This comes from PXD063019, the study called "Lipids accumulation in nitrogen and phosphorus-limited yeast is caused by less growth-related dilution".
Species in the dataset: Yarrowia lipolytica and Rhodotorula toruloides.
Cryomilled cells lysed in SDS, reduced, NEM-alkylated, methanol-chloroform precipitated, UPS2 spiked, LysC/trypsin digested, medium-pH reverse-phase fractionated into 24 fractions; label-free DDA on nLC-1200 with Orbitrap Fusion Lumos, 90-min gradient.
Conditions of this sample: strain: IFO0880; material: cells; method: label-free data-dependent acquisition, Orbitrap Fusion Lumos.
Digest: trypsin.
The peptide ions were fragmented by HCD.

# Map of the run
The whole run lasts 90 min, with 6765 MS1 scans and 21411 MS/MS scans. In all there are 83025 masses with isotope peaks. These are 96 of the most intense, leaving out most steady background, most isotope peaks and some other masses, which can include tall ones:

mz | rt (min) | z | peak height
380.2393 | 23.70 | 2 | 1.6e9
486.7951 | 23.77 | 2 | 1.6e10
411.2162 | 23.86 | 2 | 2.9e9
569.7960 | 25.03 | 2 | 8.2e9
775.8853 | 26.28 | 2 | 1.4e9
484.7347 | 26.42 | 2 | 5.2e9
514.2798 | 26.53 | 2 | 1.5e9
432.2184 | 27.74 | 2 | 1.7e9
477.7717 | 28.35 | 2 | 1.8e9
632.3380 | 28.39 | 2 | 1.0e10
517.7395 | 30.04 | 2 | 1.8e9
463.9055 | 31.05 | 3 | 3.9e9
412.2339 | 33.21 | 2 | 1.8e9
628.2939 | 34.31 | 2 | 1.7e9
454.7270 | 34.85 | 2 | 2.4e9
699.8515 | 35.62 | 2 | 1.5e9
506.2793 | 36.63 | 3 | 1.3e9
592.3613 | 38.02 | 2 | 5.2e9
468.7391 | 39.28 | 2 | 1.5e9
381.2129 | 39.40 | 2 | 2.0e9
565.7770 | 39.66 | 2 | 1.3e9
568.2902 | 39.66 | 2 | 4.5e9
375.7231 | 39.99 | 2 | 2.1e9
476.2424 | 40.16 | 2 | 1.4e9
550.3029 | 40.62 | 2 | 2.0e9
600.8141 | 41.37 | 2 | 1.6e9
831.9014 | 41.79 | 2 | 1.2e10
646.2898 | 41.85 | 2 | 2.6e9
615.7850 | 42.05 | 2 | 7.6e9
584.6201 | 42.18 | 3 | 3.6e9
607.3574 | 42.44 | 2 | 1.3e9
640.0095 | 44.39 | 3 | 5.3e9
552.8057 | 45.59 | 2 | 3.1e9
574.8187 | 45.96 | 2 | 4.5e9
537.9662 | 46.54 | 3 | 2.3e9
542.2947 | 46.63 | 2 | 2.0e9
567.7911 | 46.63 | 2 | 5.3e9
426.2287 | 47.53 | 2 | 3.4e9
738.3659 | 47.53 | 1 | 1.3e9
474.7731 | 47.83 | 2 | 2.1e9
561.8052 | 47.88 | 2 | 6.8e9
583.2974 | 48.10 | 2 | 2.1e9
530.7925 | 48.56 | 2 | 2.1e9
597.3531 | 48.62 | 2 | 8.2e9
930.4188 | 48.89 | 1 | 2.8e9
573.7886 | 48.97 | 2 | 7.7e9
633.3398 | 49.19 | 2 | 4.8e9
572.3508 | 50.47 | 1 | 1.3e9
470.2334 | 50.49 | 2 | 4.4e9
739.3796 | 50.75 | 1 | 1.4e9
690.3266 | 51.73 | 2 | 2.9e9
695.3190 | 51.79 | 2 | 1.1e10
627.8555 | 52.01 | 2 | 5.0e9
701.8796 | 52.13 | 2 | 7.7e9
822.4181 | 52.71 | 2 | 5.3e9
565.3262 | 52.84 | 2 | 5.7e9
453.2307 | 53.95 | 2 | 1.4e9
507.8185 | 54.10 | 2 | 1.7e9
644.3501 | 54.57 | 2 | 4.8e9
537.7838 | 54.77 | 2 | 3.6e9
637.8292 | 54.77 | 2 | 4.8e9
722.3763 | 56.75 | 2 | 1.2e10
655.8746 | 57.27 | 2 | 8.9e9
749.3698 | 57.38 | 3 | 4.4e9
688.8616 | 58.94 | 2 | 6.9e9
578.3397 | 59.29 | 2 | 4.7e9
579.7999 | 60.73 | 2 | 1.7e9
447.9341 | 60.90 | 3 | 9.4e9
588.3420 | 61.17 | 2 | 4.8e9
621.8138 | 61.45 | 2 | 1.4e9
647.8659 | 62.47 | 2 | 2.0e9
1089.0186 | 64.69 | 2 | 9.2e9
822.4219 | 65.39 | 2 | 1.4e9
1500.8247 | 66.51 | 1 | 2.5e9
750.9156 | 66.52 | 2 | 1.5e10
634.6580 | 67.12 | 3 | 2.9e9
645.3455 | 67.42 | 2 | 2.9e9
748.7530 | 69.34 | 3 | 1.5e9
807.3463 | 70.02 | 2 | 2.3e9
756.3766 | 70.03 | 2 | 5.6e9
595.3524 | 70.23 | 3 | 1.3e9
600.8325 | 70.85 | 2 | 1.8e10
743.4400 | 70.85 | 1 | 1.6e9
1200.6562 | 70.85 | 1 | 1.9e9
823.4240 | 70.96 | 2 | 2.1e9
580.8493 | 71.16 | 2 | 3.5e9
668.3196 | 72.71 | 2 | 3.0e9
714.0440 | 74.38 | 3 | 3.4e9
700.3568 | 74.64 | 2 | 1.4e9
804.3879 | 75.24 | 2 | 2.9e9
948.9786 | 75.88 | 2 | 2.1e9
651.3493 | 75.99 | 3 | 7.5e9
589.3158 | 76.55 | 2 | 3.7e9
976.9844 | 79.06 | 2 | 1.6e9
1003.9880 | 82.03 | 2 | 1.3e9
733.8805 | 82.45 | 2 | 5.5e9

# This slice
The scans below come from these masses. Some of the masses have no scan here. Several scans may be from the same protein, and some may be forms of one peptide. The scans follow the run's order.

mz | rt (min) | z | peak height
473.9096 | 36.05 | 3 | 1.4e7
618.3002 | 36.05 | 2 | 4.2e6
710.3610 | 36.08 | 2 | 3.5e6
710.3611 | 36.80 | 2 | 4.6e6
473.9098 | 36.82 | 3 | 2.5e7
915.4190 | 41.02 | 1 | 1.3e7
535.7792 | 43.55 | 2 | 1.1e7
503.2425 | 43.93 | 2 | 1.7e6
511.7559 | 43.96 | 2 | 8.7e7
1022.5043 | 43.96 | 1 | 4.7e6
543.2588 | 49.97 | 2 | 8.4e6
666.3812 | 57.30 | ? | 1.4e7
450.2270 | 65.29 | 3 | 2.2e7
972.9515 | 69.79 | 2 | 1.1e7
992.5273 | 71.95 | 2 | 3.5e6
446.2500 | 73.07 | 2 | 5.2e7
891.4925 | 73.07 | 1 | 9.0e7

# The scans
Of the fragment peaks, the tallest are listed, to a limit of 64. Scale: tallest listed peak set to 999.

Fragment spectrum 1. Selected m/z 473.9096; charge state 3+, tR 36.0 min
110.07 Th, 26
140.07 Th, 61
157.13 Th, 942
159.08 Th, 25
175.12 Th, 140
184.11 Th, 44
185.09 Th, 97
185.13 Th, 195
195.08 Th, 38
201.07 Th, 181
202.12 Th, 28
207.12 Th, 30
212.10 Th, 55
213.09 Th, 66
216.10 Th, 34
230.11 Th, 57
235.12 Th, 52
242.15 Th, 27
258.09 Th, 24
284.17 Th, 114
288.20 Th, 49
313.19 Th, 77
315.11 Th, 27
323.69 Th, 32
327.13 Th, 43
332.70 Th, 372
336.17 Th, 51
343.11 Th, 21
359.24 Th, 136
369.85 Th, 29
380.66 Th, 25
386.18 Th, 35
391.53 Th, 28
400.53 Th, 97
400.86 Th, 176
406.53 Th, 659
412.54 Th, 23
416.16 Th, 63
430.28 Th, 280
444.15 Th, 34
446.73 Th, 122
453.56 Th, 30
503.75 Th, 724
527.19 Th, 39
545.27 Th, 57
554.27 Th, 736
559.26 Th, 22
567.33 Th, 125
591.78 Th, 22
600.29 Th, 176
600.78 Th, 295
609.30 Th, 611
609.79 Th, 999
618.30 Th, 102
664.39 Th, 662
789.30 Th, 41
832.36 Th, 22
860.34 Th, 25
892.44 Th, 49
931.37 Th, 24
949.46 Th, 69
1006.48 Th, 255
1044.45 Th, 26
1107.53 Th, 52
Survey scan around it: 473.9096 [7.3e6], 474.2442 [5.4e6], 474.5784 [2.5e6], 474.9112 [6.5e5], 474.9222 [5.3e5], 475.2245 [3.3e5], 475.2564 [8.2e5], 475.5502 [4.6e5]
Fragment annotation:
* 175.12 = y1 +R
* 288.20 = y2 +I
* 359.24 = y3 +A
* 430.28 = y4 +A
* 567.33 = y5 +H
* 284.17 = y5 2+
* 664.39 = y6 +P
* 332.70 = y6 2+
* 892.44 = y7 +C(nem)
* 446.73 = y7 2+
* 949.46 = y8 +G
* 1006.48 = y9 +G
* 503.75 = y9 2+
* 1107.53 = y10 +T
* 554.27 = y10 2+
* 369.85 = y10 3+
* 618.30 = y11 2+ +Q
* 412.54 = y11 3+
* 185.13 = b2 +AI
* 313.19 = b3 +Q
* 545.27 = y10-H2O 2+
* 609.30 = y11-H2O 2+
* 609.79 = y11-NH3 2+
* 1044.45 = b10-NH3
* 157.13 = a2
* 159.08 = internal-TG
* 202.12 = internal-QT-CO
* 207.12 = internal-PH-CO
* 212.10 = internal-QT-H2O
* 216.10 = internal-TGG
* 230.11 = internal-QT
* 235.12 = internal-PH
* 242.15 = internal-IQ
* 343.11 = internal-GGC(nem)
* 444.15 = internal-TGGC(nem)
* 110.07 = imm. H
Assignment: AIQTGGC(nem)PHAAIR
How sure: 99%
Other possibilities: none close
From: P-loop containing nucleoside triphosphate hydrolase protein (AAT19DRAFT_10886, A0A2S9ZY75)

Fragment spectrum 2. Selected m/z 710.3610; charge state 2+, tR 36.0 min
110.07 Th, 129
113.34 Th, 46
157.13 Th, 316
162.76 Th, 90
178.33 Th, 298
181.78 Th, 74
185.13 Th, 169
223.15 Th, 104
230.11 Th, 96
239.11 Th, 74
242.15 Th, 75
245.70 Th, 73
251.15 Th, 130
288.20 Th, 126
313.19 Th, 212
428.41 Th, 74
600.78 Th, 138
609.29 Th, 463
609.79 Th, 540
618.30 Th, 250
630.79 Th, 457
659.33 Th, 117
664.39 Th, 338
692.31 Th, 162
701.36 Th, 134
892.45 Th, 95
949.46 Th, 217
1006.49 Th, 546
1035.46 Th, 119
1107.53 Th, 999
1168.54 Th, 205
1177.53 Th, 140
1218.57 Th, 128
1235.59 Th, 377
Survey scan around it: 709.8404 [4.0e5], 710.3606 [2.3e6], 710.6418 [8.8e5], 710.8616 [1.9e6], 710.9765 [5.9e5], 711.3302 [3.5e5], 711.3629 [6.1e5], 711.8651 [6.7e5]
Same neutral mass as scan 1, in a different charge state and at about the same time. Recurring here: scan 1's b3, y2, y6, y7, y8, y9, y10 and y11 2+.
Fragment annotation:
* 288.20 = y2 +IR
* 664.39 = y6
* 892.45 = y7 +C(nem)
* 949.46 = y8 +G
* 1006.49 = y9 +G
* 1107.53 = y10 +T
* 1235.59 = y11 +Q
* 618.30 = y11 2+
* 185.13 = b2 +AI
* 313.19 = b3 +Q
* 1218.57 = y11-NH3
* 609.29 = y11-H2O 2+
* 609.79 = y11-NH3 2+
* 157.13 = a2
* 701.36 = precursor-H2O 2+
* 230.11 = internal-QT
* 242.15 = internal-IQ
* 110.07 = imm. H
Assignment: AIQTGGC(nem)PHAAIR
How sure: 99%
Other possibilities: none close
From: P-loop containing nucleoside triphosphate hydrolase protein (AAT19DRAFT_10886, A0A2S9ZY75)

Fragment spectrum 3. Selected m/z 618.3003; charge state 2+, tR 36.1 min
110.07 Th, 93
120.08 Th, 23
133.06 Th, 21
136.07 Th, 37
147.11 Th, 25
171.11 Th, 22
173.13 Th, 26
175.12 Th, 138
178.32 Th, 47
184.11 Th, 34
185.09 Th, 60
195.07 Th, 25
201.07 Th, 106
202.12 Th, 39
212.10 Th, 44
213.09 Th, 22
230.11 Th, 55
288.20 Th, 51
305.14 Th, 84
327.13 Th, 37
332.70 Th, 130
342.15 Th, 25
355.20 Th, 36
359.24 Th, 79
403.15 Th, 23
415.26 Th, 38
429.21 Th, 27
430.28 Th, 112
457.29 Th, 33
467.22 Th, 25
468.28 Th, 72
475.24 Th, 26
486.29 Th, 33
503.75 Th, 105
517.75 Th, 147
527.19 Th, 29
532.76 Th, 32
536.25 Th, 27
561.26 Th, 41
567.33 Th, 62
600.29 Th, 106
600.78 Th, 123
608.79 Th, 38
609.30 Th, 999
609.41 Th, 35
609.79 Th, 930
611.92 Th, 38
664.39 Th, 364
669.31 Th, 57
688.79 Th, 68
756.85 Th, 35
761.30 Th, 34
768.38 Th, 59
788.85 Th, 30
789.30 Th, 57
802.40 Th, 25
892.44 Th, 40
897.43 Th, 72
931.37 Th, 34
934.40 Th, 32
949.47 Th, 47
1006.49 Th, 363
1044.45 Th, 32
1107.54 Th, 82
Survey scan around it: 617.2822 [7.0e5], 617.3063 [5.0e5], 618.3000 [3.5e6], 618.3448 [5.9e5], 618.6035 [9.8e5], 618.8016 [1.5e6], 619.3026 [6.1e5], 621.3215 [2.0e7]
Relative to scan 1, the neutral mass is about 184.12 Da lighter. The two peak together, so the shorter may have broken off the longer in the ion source. Recurring here: scan 1's y5, y6, y6 2+, y7, y8, y9, y9 2+ and y10.
Fragment annotation:
* 175.12 = y1 +R
* 288.20 = y2 +I
* 359.24 = y3 +A
* 430.28 = y4 +A
* 567.33 = y5 +H
* 664.39 = y6 +P
* 332.70 = y6 2+
* 892.44 = y7 +C(nem)
* 949.47 = y8 +G
* 475.24 = y8 2+
* 1006.49 = y9 +G
* 503.75 = y9 2+
* 1107.54 = y10 +T
* 230.11 = b2 +QT
* 212.10 = b2-H2O
* 213.09 = b2-NH3
* 327.13 = b4-NH3
* 789.30 = b7-NH3
* 931.37 = b9-NH3
* 1044.45 = b10-NH3
* 202.12 = a2
* 609.30 = precursor-H2O 2+
* 609.79 = precursor-NH3 2+
* 110.07 = imm. H
Assignment: QTGGC(nem)PHAAIR
How sure: 99%
Other possibilities: none close
From: P-loop containing nucleoside triphosphate hydrolase protein (AAT19DRAFT_10886, A0A2S9ZY75)

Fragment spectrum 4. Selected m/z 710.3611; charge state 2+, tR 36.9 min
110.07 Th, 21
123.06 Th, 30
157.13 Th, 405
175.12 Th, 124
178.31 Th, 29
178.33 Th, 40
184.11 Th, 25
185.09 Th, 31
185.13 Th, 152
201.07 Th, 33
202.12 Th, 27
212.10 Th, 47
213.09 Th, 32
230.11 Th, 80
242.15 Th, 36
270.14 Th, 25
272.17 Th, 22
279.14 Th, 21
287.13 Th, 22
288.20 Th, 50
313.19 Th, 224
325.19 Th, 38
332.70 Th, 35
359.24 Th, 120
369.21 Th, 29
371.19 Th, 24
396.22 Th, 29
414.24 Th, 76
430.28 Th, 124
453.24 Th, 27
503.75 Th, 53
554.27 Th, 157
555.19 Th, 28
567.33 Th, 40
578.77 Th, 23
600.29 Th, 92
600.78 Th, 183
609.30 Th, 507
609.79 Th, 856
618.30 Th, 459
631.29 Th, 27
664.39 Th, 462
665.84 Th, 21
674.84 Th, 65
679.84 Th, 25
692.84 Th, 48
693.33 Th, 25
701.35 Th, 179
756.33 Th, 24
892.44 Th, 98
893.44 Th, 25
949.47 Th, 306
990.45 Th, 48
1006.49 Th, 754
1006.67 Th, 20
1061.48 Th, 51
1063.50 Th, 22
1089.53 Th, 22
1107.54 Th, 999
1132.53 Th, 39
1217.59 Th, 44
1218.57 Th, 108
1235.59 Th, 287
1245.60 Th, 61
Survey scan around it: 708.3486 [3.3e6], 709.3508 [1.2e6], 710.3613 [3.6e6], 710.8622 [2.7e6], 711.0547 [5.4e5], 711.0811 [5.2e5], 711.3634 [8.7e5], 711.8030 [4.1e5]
Same precursor as scan 2. Recurring here: scan 2's y2, y6, y7, y8, y9, y10, y11 and y11 2+.
Fragment annotation:
* 175.12 = y1 +R
* 288.20 = y2 +I
* 359.24 = y3 +A
* 430.28 = y4 +A
* 567.33 = y5 +H
* 664.39 = y6 +P
* 332.70 = y6 2+
* 892.44 = y7 +C(nem)
* 949.47 = y8 +G
* 1006.49 = y9 +G
* 503.75 = y9 2+
* 1107.54 = y10 +T
* 554.27 = y10 2+
* 1235.59 = y11 +Q
* 618.30 = y11 2+
* 674.84 = y12 2+ +I
* 185.13 = b2 +AI
* 313.19 = b3 +Q
* 414.24 = b4 +T
* 756.33 = b7 +GGC(nem)
* 990.45 = b9 +PH
* 1061.48 = b10 +A
* 1132.53 = b11 +A
* 1245.60 = b12 +I
* 1089.53 = y10-H2O
* 1217.59 = y11-H2O
* 1218.57 = y11-NH3
* 609.30 = y11-H2O 2+
* 609.79 = y11-NH3 2+
* 665.84 = y12-H2O 2+
* 396.22 = b4-H2O
* 453.24 = b5-H2O
* 157.13 = a2
* 701.35 = precursor-H2O 2+
* 202.12 = internal-QT-CO
* 212.10 = internal-QT-H2O
* 230.11 = internal-QT
* 242.15 = internal-IQ
* 287.13 = internal-QTG
* 110.07 = imm. H
Assignment: AIQTGGC(nem)PHAAIR
How sure: 99%
Other possibilities: none close
From: P-loop containing nucleoside triphosphate hydrolase protein (AAT19DRAFT_10886, A0A2S9ZY75)

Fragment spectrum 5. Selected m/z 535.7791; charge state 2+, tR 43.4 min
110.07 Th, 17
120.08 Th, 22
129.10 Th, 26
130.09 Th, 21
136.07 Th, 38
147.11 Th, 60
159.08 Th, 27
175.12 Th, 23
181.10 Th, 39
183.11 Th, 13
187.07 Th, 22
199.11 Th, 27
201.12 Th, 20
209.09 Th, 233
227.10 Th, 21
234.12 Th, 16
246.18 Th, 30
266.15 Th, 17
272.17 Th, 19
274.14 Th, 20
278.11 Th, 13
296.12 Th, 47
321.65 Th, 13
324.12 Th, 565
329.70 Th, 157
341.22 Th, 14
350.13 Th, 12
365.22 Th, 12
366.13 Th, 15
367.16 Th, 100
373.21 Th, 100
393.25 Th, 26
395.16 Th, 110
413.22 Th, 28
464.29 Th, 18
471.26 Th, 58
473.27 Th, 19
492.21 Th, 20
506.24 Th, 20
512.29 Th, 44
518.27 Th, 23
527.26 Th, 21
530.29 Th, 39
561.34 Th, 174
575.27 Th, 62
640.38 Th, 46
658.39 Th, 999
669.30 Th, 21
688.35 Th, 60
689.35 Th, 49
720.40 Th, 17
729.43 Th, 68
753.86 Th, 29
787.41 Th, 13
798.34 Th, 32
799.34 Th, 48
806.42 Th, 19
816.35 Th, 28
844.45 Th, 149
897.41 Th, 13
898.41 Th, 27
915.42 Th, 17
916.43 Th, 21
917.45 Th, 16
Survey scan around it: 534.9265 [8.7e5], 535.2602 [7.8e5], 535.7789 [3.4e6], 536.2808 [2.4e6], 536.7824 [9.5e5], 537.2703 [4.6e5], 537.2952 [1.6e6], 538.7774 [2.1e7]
Fragment annotation:
* 147.11 = y1 +K
* 246.18 = y2 +V
* 393.25 = y3 +F
* 464.29 = y4 +A
* 561.34 = y5 +P
* 658.39 = y6 +P
* 329.70 = y6 2+
* 729.43 = y7 +A
* 365.22 = y7 2+
* 844.45 = y8 +D
* 471.26 = y9 2+ +P
* 227.10 = b2 +EP
* 129.10 = y1-H2O
* 130.09 = y1-NH3
* 209.09 = b2-H2O
* 324.12 = b3-H2O
* 395.16 = b4-H2O
* 492.21 = b5-H2O
* 199.11 = a2
* 159.08 = internal-DA-CO
* 187.07 = internal-DA
* 266.15 = internal-APP
* 413.22 = internal-PPAF
* 512.29 = internal-PPAFV
* 120.08 = imm. F
Assignment: EPDAPPAFVK
How sure: 99%
Other possibilities: none close
From: BY PROTMAP: gi|342321065|gb|EGU13003.1| Proteophosphoglycan ppg4 [Rhodotorula glutinis ATCC 204091] (FGENESH: predicted gene_5.587, A0A0K3CJ11)

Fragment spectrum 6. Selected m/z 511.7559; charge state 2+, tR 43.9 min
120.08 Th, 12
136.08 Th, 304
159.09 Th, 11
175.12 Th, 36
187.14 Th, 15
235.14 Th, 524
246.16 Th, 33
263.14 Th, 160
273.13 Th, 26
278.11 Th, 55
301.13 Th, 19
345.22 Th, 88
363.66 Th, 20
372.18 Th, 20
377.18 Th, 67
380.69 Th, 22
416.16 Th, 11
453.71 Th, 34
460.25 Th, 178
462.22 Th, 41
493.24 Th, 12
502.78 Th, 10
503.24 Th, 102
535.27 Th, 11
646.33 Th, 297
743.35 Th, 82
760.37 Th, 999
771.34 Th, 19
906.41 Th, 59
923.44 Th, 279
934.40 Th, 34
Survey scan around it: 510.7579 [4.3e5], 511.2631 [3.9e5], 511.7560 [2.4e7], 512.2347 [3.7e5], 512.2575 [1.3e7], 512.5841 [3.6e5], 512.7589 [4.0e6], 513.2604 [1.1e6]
Fragment annotation:
* 175.12 = y1 +R
* 246.16 = y2 +A
* 345.22 = y3 +V
* 460.25 = y4 +D
* 646.33 = y5 +W
* 760.37 = y6 +N
* 380.69 = y6 2+
* 923.44 = y7 +Y
* 462.22 = y7 2+
* 263.14 = b2 +VY
* 377.18 = b3 +N
* 743.35 = y6-NH3
* 372.18 = y6-NH3 2+
* 906.41 = y7-NH3
* 453.71 = y7-NH3 2+
* 235.14 = a2
* 503.24 = precursor-NH3 2+
* 273.13 = internal-NW-CO
* 278.11 = internal-YN
* 301.13 = internal-NW
* 416.16 = internal-NWD
* 136.08 = imm. Y
* 159.09 = imm. W
Assignment: VYNWDVAR
How sure: 99%
Other possibilities: none close
From: Prefoldin subunit 3 (RHTO0S_19e00914g, A0A061BKZ2)

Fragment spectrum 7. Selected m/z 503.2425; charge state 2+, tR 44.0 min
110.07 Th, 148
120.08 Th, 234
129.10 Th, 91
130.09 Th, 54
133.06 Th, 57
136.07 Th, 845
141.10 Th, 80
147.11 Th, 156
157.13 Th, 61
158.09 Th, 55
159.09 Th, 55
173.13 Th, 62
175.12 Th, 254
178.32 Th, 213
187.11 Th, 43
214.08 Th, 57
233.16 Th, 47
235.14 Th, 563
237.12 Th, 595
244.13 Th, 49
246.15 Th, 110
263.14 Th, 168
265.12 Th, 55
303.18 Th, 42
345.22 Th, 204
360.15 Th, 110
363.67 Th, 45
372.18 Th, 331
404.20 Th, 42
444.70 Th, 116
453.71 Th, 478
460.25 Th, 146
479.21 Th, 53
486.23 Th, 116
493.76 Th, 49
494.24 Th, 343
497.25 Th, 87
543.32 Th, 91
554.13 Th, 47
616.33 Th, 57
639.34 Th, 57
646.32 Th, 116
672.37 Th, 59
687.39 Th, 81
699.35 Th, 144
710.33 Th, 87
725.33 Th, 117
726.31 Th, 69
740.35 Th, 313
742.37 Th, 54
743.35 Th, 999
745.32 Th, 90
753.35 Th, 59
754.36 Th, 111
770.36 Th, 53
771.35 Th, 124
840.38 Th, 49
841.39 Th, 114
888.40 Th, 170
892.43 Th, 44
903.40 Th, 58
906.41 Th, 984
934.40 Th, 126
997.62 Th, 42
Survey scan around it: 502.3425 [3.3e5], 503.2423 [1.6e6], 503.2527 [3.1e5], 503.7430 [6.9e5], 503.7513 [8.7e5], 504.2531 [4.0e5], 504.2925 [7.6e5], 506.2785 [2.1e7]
Against scan 6, this peptide measures about 17.03 Da lighter. Shared peaks include that scan's b2, y1, y2, y3, y4 and y5. Shifted by that mass, divided by the ion's charge: scan 6's b3 to 360.15, y6 to 743.35, y6 2+ to 372.18, y7 to 906.41, y7 2+ to 453.71.
Fragment annotation:
* 175.12 = y1 +R
* 246.15 = y2 +A
* 345.22 = y3 +V
* 460.25 = y4 +D
* 646.32 = y5 +W
* 743.35 = y6 +N(-nh3)
* 372.18 = y6 2+
* 906.41 = y7 +Y
* 453.71 = y7 2+
* 263.14 = b2 +VY
* 360.15 = b3 +N(-nh3)
* 158.09 = y1-NH3
* 725.33 = y6-H2O
* 726.31 = y6-NH3
* 363.67 = y6-NH3 2+
* 888.40 = y7-H2O
* 444.70 = y7-H2O 2+
* 235.14 = a2
* 494.24 = precursor-H2O 2+
* 136.07 = imm. Y
* 159.09 = imm. W
Assignment: VYN(-nh3)WDVAR
How sure: 90%
Other possibilities: none close
From: Prefoldin subunit 3 (RHTO0S_19e00914g, A0A061BKZ2)

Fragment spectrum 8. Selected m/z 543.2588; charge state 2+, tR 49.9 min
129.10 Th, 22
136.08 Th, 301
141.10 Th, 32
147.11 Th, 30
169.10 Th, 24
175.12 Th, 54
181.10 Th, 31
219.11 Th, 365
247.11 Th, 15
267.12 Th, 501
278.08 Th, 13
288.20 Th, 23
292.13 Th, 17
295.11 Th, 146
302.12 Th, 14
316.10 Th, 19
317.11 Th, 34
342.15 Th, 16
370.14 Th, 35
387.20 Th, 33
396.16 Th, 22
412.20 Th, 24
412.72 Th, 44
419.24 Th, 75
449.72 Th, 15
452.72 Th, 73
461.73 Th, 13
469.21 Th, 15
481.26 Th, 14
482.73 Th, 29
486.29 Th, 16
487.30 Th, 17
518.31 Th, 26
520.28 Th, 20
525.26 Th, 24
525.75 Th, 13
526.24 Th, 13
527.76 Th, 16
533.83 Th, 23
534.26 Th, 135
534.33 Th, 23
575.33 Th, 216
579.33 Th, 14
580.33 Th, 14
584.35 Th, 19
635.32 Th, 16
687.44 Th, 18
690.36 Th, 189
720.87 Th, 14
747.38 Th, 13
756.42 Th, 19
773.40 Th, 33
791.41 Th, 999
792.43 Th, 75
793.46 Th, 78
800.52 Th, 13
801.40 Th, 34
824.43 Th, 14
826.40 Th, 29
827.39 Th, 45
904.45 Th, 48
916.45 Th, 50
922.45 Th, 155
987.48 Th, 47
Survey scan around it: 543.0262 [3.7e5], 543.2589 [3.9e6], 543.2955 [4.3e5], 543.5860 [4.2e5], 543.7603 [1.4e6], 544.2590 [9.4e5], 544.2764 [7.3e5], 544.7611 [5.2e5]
Fragment annotation:
* 175.12 = y1 +R
* 288.20 = y2 +L
* 419.24 = y3 +M
* 518.31 = y4 +V
* 575.33 = y5 +G
* 690.36 = y6 +D
* 791.41 = y7 +T
* 922.45 = y8 +M
* 461.73 = y8 2+
* 295.11 = b2 +YM
* 396.16 = b3 +T
* 773.40 = y7-H2O
* 387.20 = y7-H2O 2+
* 904.45 = y8-H2O
* 452.72 = y8-H2O 2+
* 267.12 = a2
* 534.26 = precursor-H2O 2+
* 136.08 = imm. Y
Assignment: YMTDGVMLR
How sure: 99%
Other possibilities: none close
From: Pre-mRNA-splicing factor ATP-dependent RNA helicase PRP16 (FGENESH: predicted gene_8.129, A0A0K3CHJ6)

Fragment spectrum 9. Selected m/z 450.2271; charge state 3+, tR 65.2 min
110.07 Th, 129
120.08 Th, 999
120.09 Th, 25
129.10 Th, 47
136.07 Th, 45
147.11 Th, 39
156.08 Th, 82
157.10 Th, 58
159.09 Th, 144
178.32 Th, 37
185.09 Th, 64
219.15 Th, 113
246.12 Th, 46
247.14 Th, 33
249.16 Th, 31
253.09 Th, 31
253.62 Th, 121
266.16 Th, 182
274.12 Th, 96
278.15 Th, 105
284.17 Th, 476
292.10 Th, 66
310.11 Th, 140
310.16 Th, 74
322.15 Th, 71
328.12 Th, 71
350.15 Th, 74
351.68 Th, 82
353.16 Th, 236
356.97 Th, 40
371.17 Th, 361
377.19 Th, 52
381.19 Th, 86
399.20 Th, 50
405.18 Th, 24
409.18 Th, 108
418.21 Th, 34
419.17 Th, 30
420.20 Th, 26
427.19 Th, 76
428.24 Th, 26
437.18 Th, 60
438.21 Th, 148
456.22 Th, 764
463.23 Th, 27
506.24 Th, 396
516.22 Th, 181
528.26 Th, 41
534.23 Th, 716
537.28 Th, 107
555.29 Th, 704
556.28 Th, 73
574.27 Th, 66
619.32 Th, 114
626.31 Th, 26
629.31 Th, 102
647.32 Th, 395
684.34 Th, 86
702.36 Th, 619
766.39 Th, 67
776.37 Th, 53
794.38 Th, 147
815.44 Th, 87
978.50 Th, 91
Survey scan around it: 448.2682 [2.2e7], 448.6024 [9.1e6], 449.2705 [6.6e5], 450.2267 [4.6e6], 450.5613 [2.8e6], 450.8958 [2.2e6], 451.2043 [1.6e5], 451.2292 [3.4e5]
Fragment annotation:
* 147.11 = y1 +K
* 284.17 = y2 +H
* 399.20 = y3 +D
* 456.22 = y4 +G
* 555.29 = y5 +V
* 278.15 = y5 2+
* 702.36 = y6 +F
* 351.68 = y6 2+
* 815.44 = y7 +I
* 978.50 = y8 +Y
* 626.31 = y10 2+ +SW
* 185.09 = b2 +PS
* 371.17 = b3 +W
* 534.23 = b4 +Y
* 647.32 = b5 +I
* 794.38 = b6 +F
* 129.10 = y1-H2O
* 266.16 = y2-H2O
* 381.19 = y3-H2O
* 438.21 = y4-H2O
* 537.28 = y5-H2O
* 684.34 = y6-H2O
* 353.16 = b3-H2O
* 516.22 = b4-H2O
* 629.31 = b5-H2O
* 776.37 = b6-H2O
* 157.10 = a2
* 506.24 = a4
* 619.32 = a5
* 766.39 = a6
* 219.15 = internal-FV-CO
* 246.12 = internal-SW-CO
* 247.14 = internal-FV
* 253.09 = internal-DH
* 274.12 = internal-SW
* 310.11 = internal-GDH
* 322.15 = internal-WY-CO
* 350.15 = internal-WY
* 409.18 = internal-VGDH
* 437.18 = internal-SWY
* 463.23 = internal-WYI
* 110.07 = imm. H
* 120.08 = imm. F
* 136.07 = imm. Y
* 159.09 = imm. W
Assignment: PSWYIFVGDHK
How sure: 99%
Other possibilities: none close
From: BY PROTMAP: gi|472582588|gb|EMS20266.1| translocation protein SEC63 [Rhodosporidium toruloides NP11] gi|647399092|emb|CDR43531.1| RHTO0S08e02718g1_1 [Rhodosporidium toruloides] (FGENESH: predicted gene_5.366, A0A0K3CEI6)

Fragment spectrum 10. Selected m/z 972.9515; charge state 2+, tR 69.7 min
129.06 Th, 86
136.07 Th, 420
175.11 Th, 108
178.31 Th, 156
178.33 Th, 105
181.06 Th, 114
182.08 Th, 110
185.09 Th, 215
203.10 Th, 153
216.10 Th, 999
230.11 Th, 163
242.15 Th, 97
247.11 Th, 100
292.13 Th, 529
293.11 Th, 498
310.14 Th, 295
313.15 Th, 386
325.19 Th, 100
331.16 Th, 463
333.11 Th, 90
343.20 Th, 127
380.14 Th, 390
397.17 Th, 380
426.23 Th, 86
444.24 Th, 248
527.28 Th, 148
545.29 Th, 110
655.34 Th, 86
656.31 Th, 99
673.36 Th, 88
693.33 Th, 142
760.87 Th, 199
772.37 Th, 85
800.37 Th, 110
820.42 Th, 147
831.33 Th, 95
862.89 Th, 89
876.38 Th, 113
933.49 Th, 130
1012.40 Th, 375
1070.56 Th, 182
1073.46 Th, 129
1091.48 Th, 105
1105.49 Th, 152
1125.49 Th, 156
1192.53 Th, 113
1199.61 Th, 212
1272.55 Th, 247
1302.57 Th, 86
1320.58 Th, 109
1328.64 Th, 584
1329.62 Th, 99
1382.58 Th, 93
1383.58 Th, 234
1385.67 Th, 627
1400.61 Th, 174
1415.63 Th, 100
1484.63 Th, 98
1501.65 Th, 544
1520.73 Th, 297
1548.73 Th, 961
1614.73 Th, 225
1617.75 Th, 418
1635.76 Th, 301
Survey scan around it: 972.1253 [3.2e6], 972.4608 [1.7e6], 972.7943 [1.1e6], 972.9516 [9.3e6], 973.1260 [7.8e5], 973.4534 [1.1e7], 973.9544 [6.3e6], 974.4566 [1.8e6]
Fragment annotation:
* 182.08 = y1 +Y
* 310.14 = y2 +Q
* 397.17 = y3 +S
* 1012.40 = y8
* 1125.49 = y9 +L
* 1272.55 = y10 +F
* 1400.61 = y11 +Q
* 1501.65 = y12 +T
* 1614.73 = y13 +L
* 203.10 = b2 +TT
* 331.16 = b3 +Q
* 444.24 = b4 +L
* 545.29 = b5 +T
* 820.42 = b7 +QF
* 933.49 = b8 +L
* 1070.56 = b9 +H
* 1199.61 = b10 +E
* 1328.64 = b11 +E
* 1385.67 = b12 +G
* 693.33 = b12 2+
* 1548.73 = b13 +Y
* 1635.76 = b14 +S
* 292.13 = y2-H2O
* 293.11 = y2-NH3
* 380.14 = y3-NH3
* 1383.58 = y11-NH3
* 1484.63 = y12-NH3
* 862.89 = y14-H2O 2+
* 185.09 = b2-H2O
* 313.15 = b3-H2O
* 426.23 = b4-H2O
* 527.28 = b5-H2O
* 655.34 = b6-H2O
* 1617.75 = b14-H2O
* 175.11 = a2
* 1520.73 = a13
* 216.10 = internal-SQ
* 230.11 = internal-TQ
* 242.15 = internal-QL
* 325.19 = internal-TQL-H2O
* 343.20 = internal-TQL
* 136.07 = imm. Y
Assignment: TTQLTQFLHEEGYSQY
How sure: 99%
Other possibilities: none close
From: Pre-mRNA-splicing factor ATP-dependent RNA helicase PRP16 (FGENESH: predicted gene_8.129, A0A0K3CHJ6)

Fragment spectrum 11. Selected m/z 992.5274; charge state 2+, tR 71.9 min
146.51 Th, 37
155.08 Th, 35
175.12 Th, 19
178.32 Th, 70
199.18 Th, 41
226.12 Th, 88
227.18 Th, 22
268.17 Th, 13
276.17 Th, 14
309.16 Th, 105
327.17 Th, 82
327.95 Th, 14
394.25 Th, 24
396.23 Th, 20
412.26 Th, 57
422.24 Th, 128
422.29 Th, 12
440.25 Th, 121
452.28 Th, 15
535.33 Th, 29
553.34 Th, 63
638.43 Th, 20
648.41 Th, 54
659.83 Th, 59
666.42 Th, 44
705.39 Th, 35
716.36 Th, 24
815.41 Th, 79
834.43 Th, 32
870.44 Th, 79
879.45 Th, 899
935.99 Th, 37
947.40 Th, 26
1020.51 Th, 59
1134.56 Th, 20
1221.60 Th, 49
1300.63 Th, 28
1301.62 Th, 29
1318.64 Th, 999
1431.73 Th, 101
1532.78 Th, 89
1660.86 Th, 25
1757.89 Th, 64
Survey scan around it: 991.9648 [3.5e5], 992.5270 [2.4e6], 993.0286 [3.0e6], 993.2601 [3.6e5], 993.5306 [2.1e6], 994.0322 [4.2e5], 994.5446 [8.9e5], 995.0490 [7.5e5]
Fragment annotation:
* 175.12 = y1 +R
* 276.17 = y2 +T
* 705.39 = y6
* 834.43 = y7 +E
* 1020.51 = y8 +W
* 1134.56 = y9 +N
* 1221.60 = y10 +S
* 1318.64 = y11 +P
* 659.83 = y11 2+
* 1431.73 = y12 +L
* 716.36 = y12 2+
* 1532.78 = y13 +T
* 1660.86 = y15 +GA
* 1757.89 = y16 +P
* 879.45 = y16 2+
* 935.99 = y17 2+ +L
* 227.18 = b2 +IL
* 452.28 = b5 +PGA
* 553.34 = b6 +T
* 666.42 = b7 +L
* 1300.63 = y11-H2O
* 1301.62 = y11-NH3
* 870.44 = y16-H2O 2+
* 535.33 = b6-H2O
* 648.41 = b7-H2O
* 199.18 = a2
* 638.43 = a7
* 155.08 = internal-PG
* 226.12 = internal-PGA
* 268.17 = internal-LPG
* 327.17 = internal-PGAT
* 440.25 = internal-PGATL
Assignment: ILPGATLPSNWESQTLTR
How sure: 99%
Other possibilities: none close
From: BY PROTMAP: gi|342321065|gb|EGU13003.1| Proteophosphoglycan ppg4 [Rhodotorula glutinis ATCC 204091] (FGENESH: predicted gene_5.587, A0A0K3CJ11)

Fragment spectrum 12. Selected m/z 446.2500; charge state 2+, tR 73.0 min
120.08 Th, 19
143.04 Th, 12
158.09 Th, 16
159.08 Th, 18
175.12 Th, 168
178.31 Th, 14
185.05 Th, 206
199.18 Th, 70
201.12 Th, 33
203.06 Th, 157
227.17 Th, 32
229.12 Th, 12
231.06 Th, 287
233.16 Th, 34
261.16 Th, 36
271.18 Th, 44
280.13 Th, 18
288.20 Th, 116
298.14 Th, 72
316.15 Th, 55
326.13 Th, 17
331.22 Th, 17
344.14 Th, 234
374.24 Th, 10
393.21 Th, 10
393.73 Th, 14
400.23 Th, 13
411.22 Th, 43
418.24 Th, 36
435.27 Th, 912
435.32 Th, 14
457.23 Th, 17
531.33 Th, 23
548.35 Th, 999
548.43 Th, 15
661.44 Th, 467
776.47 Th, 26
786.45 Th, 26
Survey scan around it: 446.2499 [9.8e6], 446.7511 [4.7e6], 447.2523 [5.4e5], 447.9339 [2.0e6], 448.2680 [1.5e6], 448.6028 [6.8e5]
Fragment annotation:
* 175.12 = y1 +R
* 288.20 = y2 +L
* 435.27 = y3 +F
* 548.35 = y4 +L
* 661.44 = y5 +L
* 331.22 = y5 2+
* 776.47 = y6 +D
* 231.06 = b2 +DD
* 344.14 = b3 +L
* 457.23 = b4 +L
* 158.09 = y1-NH3
* 271.18 = y2-NH3
* 418.24 = y3-NH3
* 531.33 = y4-NH3
* 326.13 = b3-H2O
* 203.06 = a2
* 316.15 = a3
* 199.18 = internal-LL-CO
* 201.12 = internal-DL-CO
* 227.17 = internal-LL
* 229.12 = internal-DL
* 233.16 = internal-LF-CO
* 261.16 = internal-LF
* 374.24 = internal-LLF
* 120.08 = imm. F
Assignment: DDLLFLR
How sure: 99%
Other possibilities: none close
From: Prefoldin subunit 3 (RHTO0S_19e00914g, A0A061BKZ2)

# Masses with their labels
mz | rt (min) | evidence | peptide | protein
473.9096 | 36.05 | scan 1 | AIQTGGC(nem)PHAAIR | P-loop containing nucleoside triphosphate hydrolase protein (A0A2S9ZY75)
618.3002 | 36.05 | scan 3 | QTGGC(nem)PHAAIR | P-loop containing nucleoside triphosphate hydrolase protein (A0A2S9ZY75)
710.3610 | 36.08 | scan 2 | AIQTGGC(nem)PHAAIR | P-loop containing nucleoside triphosphate hydrolase protein (A0A2S9ZY75)
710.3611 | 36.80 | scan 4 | AIQTGGC(nem)PHAAIR | P-loop containing nucleoside triphosphate hydrolase protein (A0A2S9ZY75)
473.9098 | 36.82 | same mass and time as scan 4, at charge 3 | AIQTGGC(nem)PHAAIR | P-loop containing nucleoside triphosphate hydrolase protein (A0A2S9ZY75)
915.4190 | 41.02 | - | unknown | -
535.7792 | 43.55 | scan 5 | EPDAPPAFVK | BY PROTMAP: gi|342321065|gb|EGU13003.1| Proteophosphoglycan ppg4 [Rhodotorula glutinis ATCC 204091] (A0A0K3CJ11)
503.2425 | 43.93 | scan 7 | VYN(-nh3)WDVAR | Prefoldin subunit 3 (A0A061BKZ2)
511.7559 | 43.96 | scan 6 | VYNWDVAR | Prefoldin subunit 3 (A0A061BKZ2)
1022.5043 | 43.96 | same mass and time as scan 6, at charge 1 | VYNWDVAR | Prefoldin subunit 3 (A0A061BKZ2)
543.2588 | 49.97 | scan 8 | YMTDGVMLR | Pre-mRNA-splicing factor ATP-dependent RNA helicase PRP16 (A0A0K3CHJ6)
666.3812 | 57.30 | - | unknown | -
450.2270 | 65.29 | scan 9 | PSWYIFVGDHK | BY PROTMAP: gi|472582588|gb|EMS20266.1| translocation protein SEC63 [Rhodosporidium toruloides NP11] gi|647399092|emb|CDR43531.1| RHTO0S08e02718g1_1 [Rhodosporidium toruloides] (A0A0K3CEI6)
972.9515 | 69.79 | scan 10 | TTQLTQFLHEEGYSQY | Pre-mRNA-splicing factor ATP-dependent RNA helicase PRP16 (A0A0K3CHJ6)
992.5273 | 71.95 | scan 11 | ILPGATLPSNWESQTLTR | BY PROTMAP: gi|342321065|gb|EGU13003.1| Proteophosphoglycan ppg4 [Rhodotorula glutinis ATCC 204091] (A0A0K3CJ11)
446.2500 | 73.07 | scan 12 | DDLLFLR | Prefoldin subunit 3 (A0A061BKZ2)
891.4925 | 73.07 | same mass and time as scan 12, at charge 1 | DDLLFLR | Prefoldin subunit 3 (A0A061BKZ2)

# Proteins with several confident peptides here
- Scans 1, 2, 3 and 4: 2 peptides of P-loop containing nucleoside triphosphate hydrolase protein (AAT19DRAFT_10886, A0A2S9ZY75). These scans cover residues 133-145 of its 276 residues.
- Scans 5 and 11: 2 peptides of BY PROTMAP: gi|342321065|gb|EGU13003.1| Proteophosphoglycan ppg4 [Rhodotorula glutinis ATCC 204091] (FGENESH: predicted gene_5.587, A0A0K3CJ11). These scans cover residues 317-326 and 1098-1115 of its 2510 residues.
- Scans 6, 7 and 12: 2 peptides of Prefoldin subunit 3 (RHTO0S_19e00914g, A0A061BKZ2). These scans cover residues 153-159 and 172-179 of its 189 residues.
- Scans 8 and 10: 2 peptides of Pre-mRNA-splicing factor ATP-dependent RNA helicase PRP16 (FGENESH: predicted gene_8.129, A0A0K3CHJ6). These scans cover residues 643-658 and 708-716 of its 1303 residues.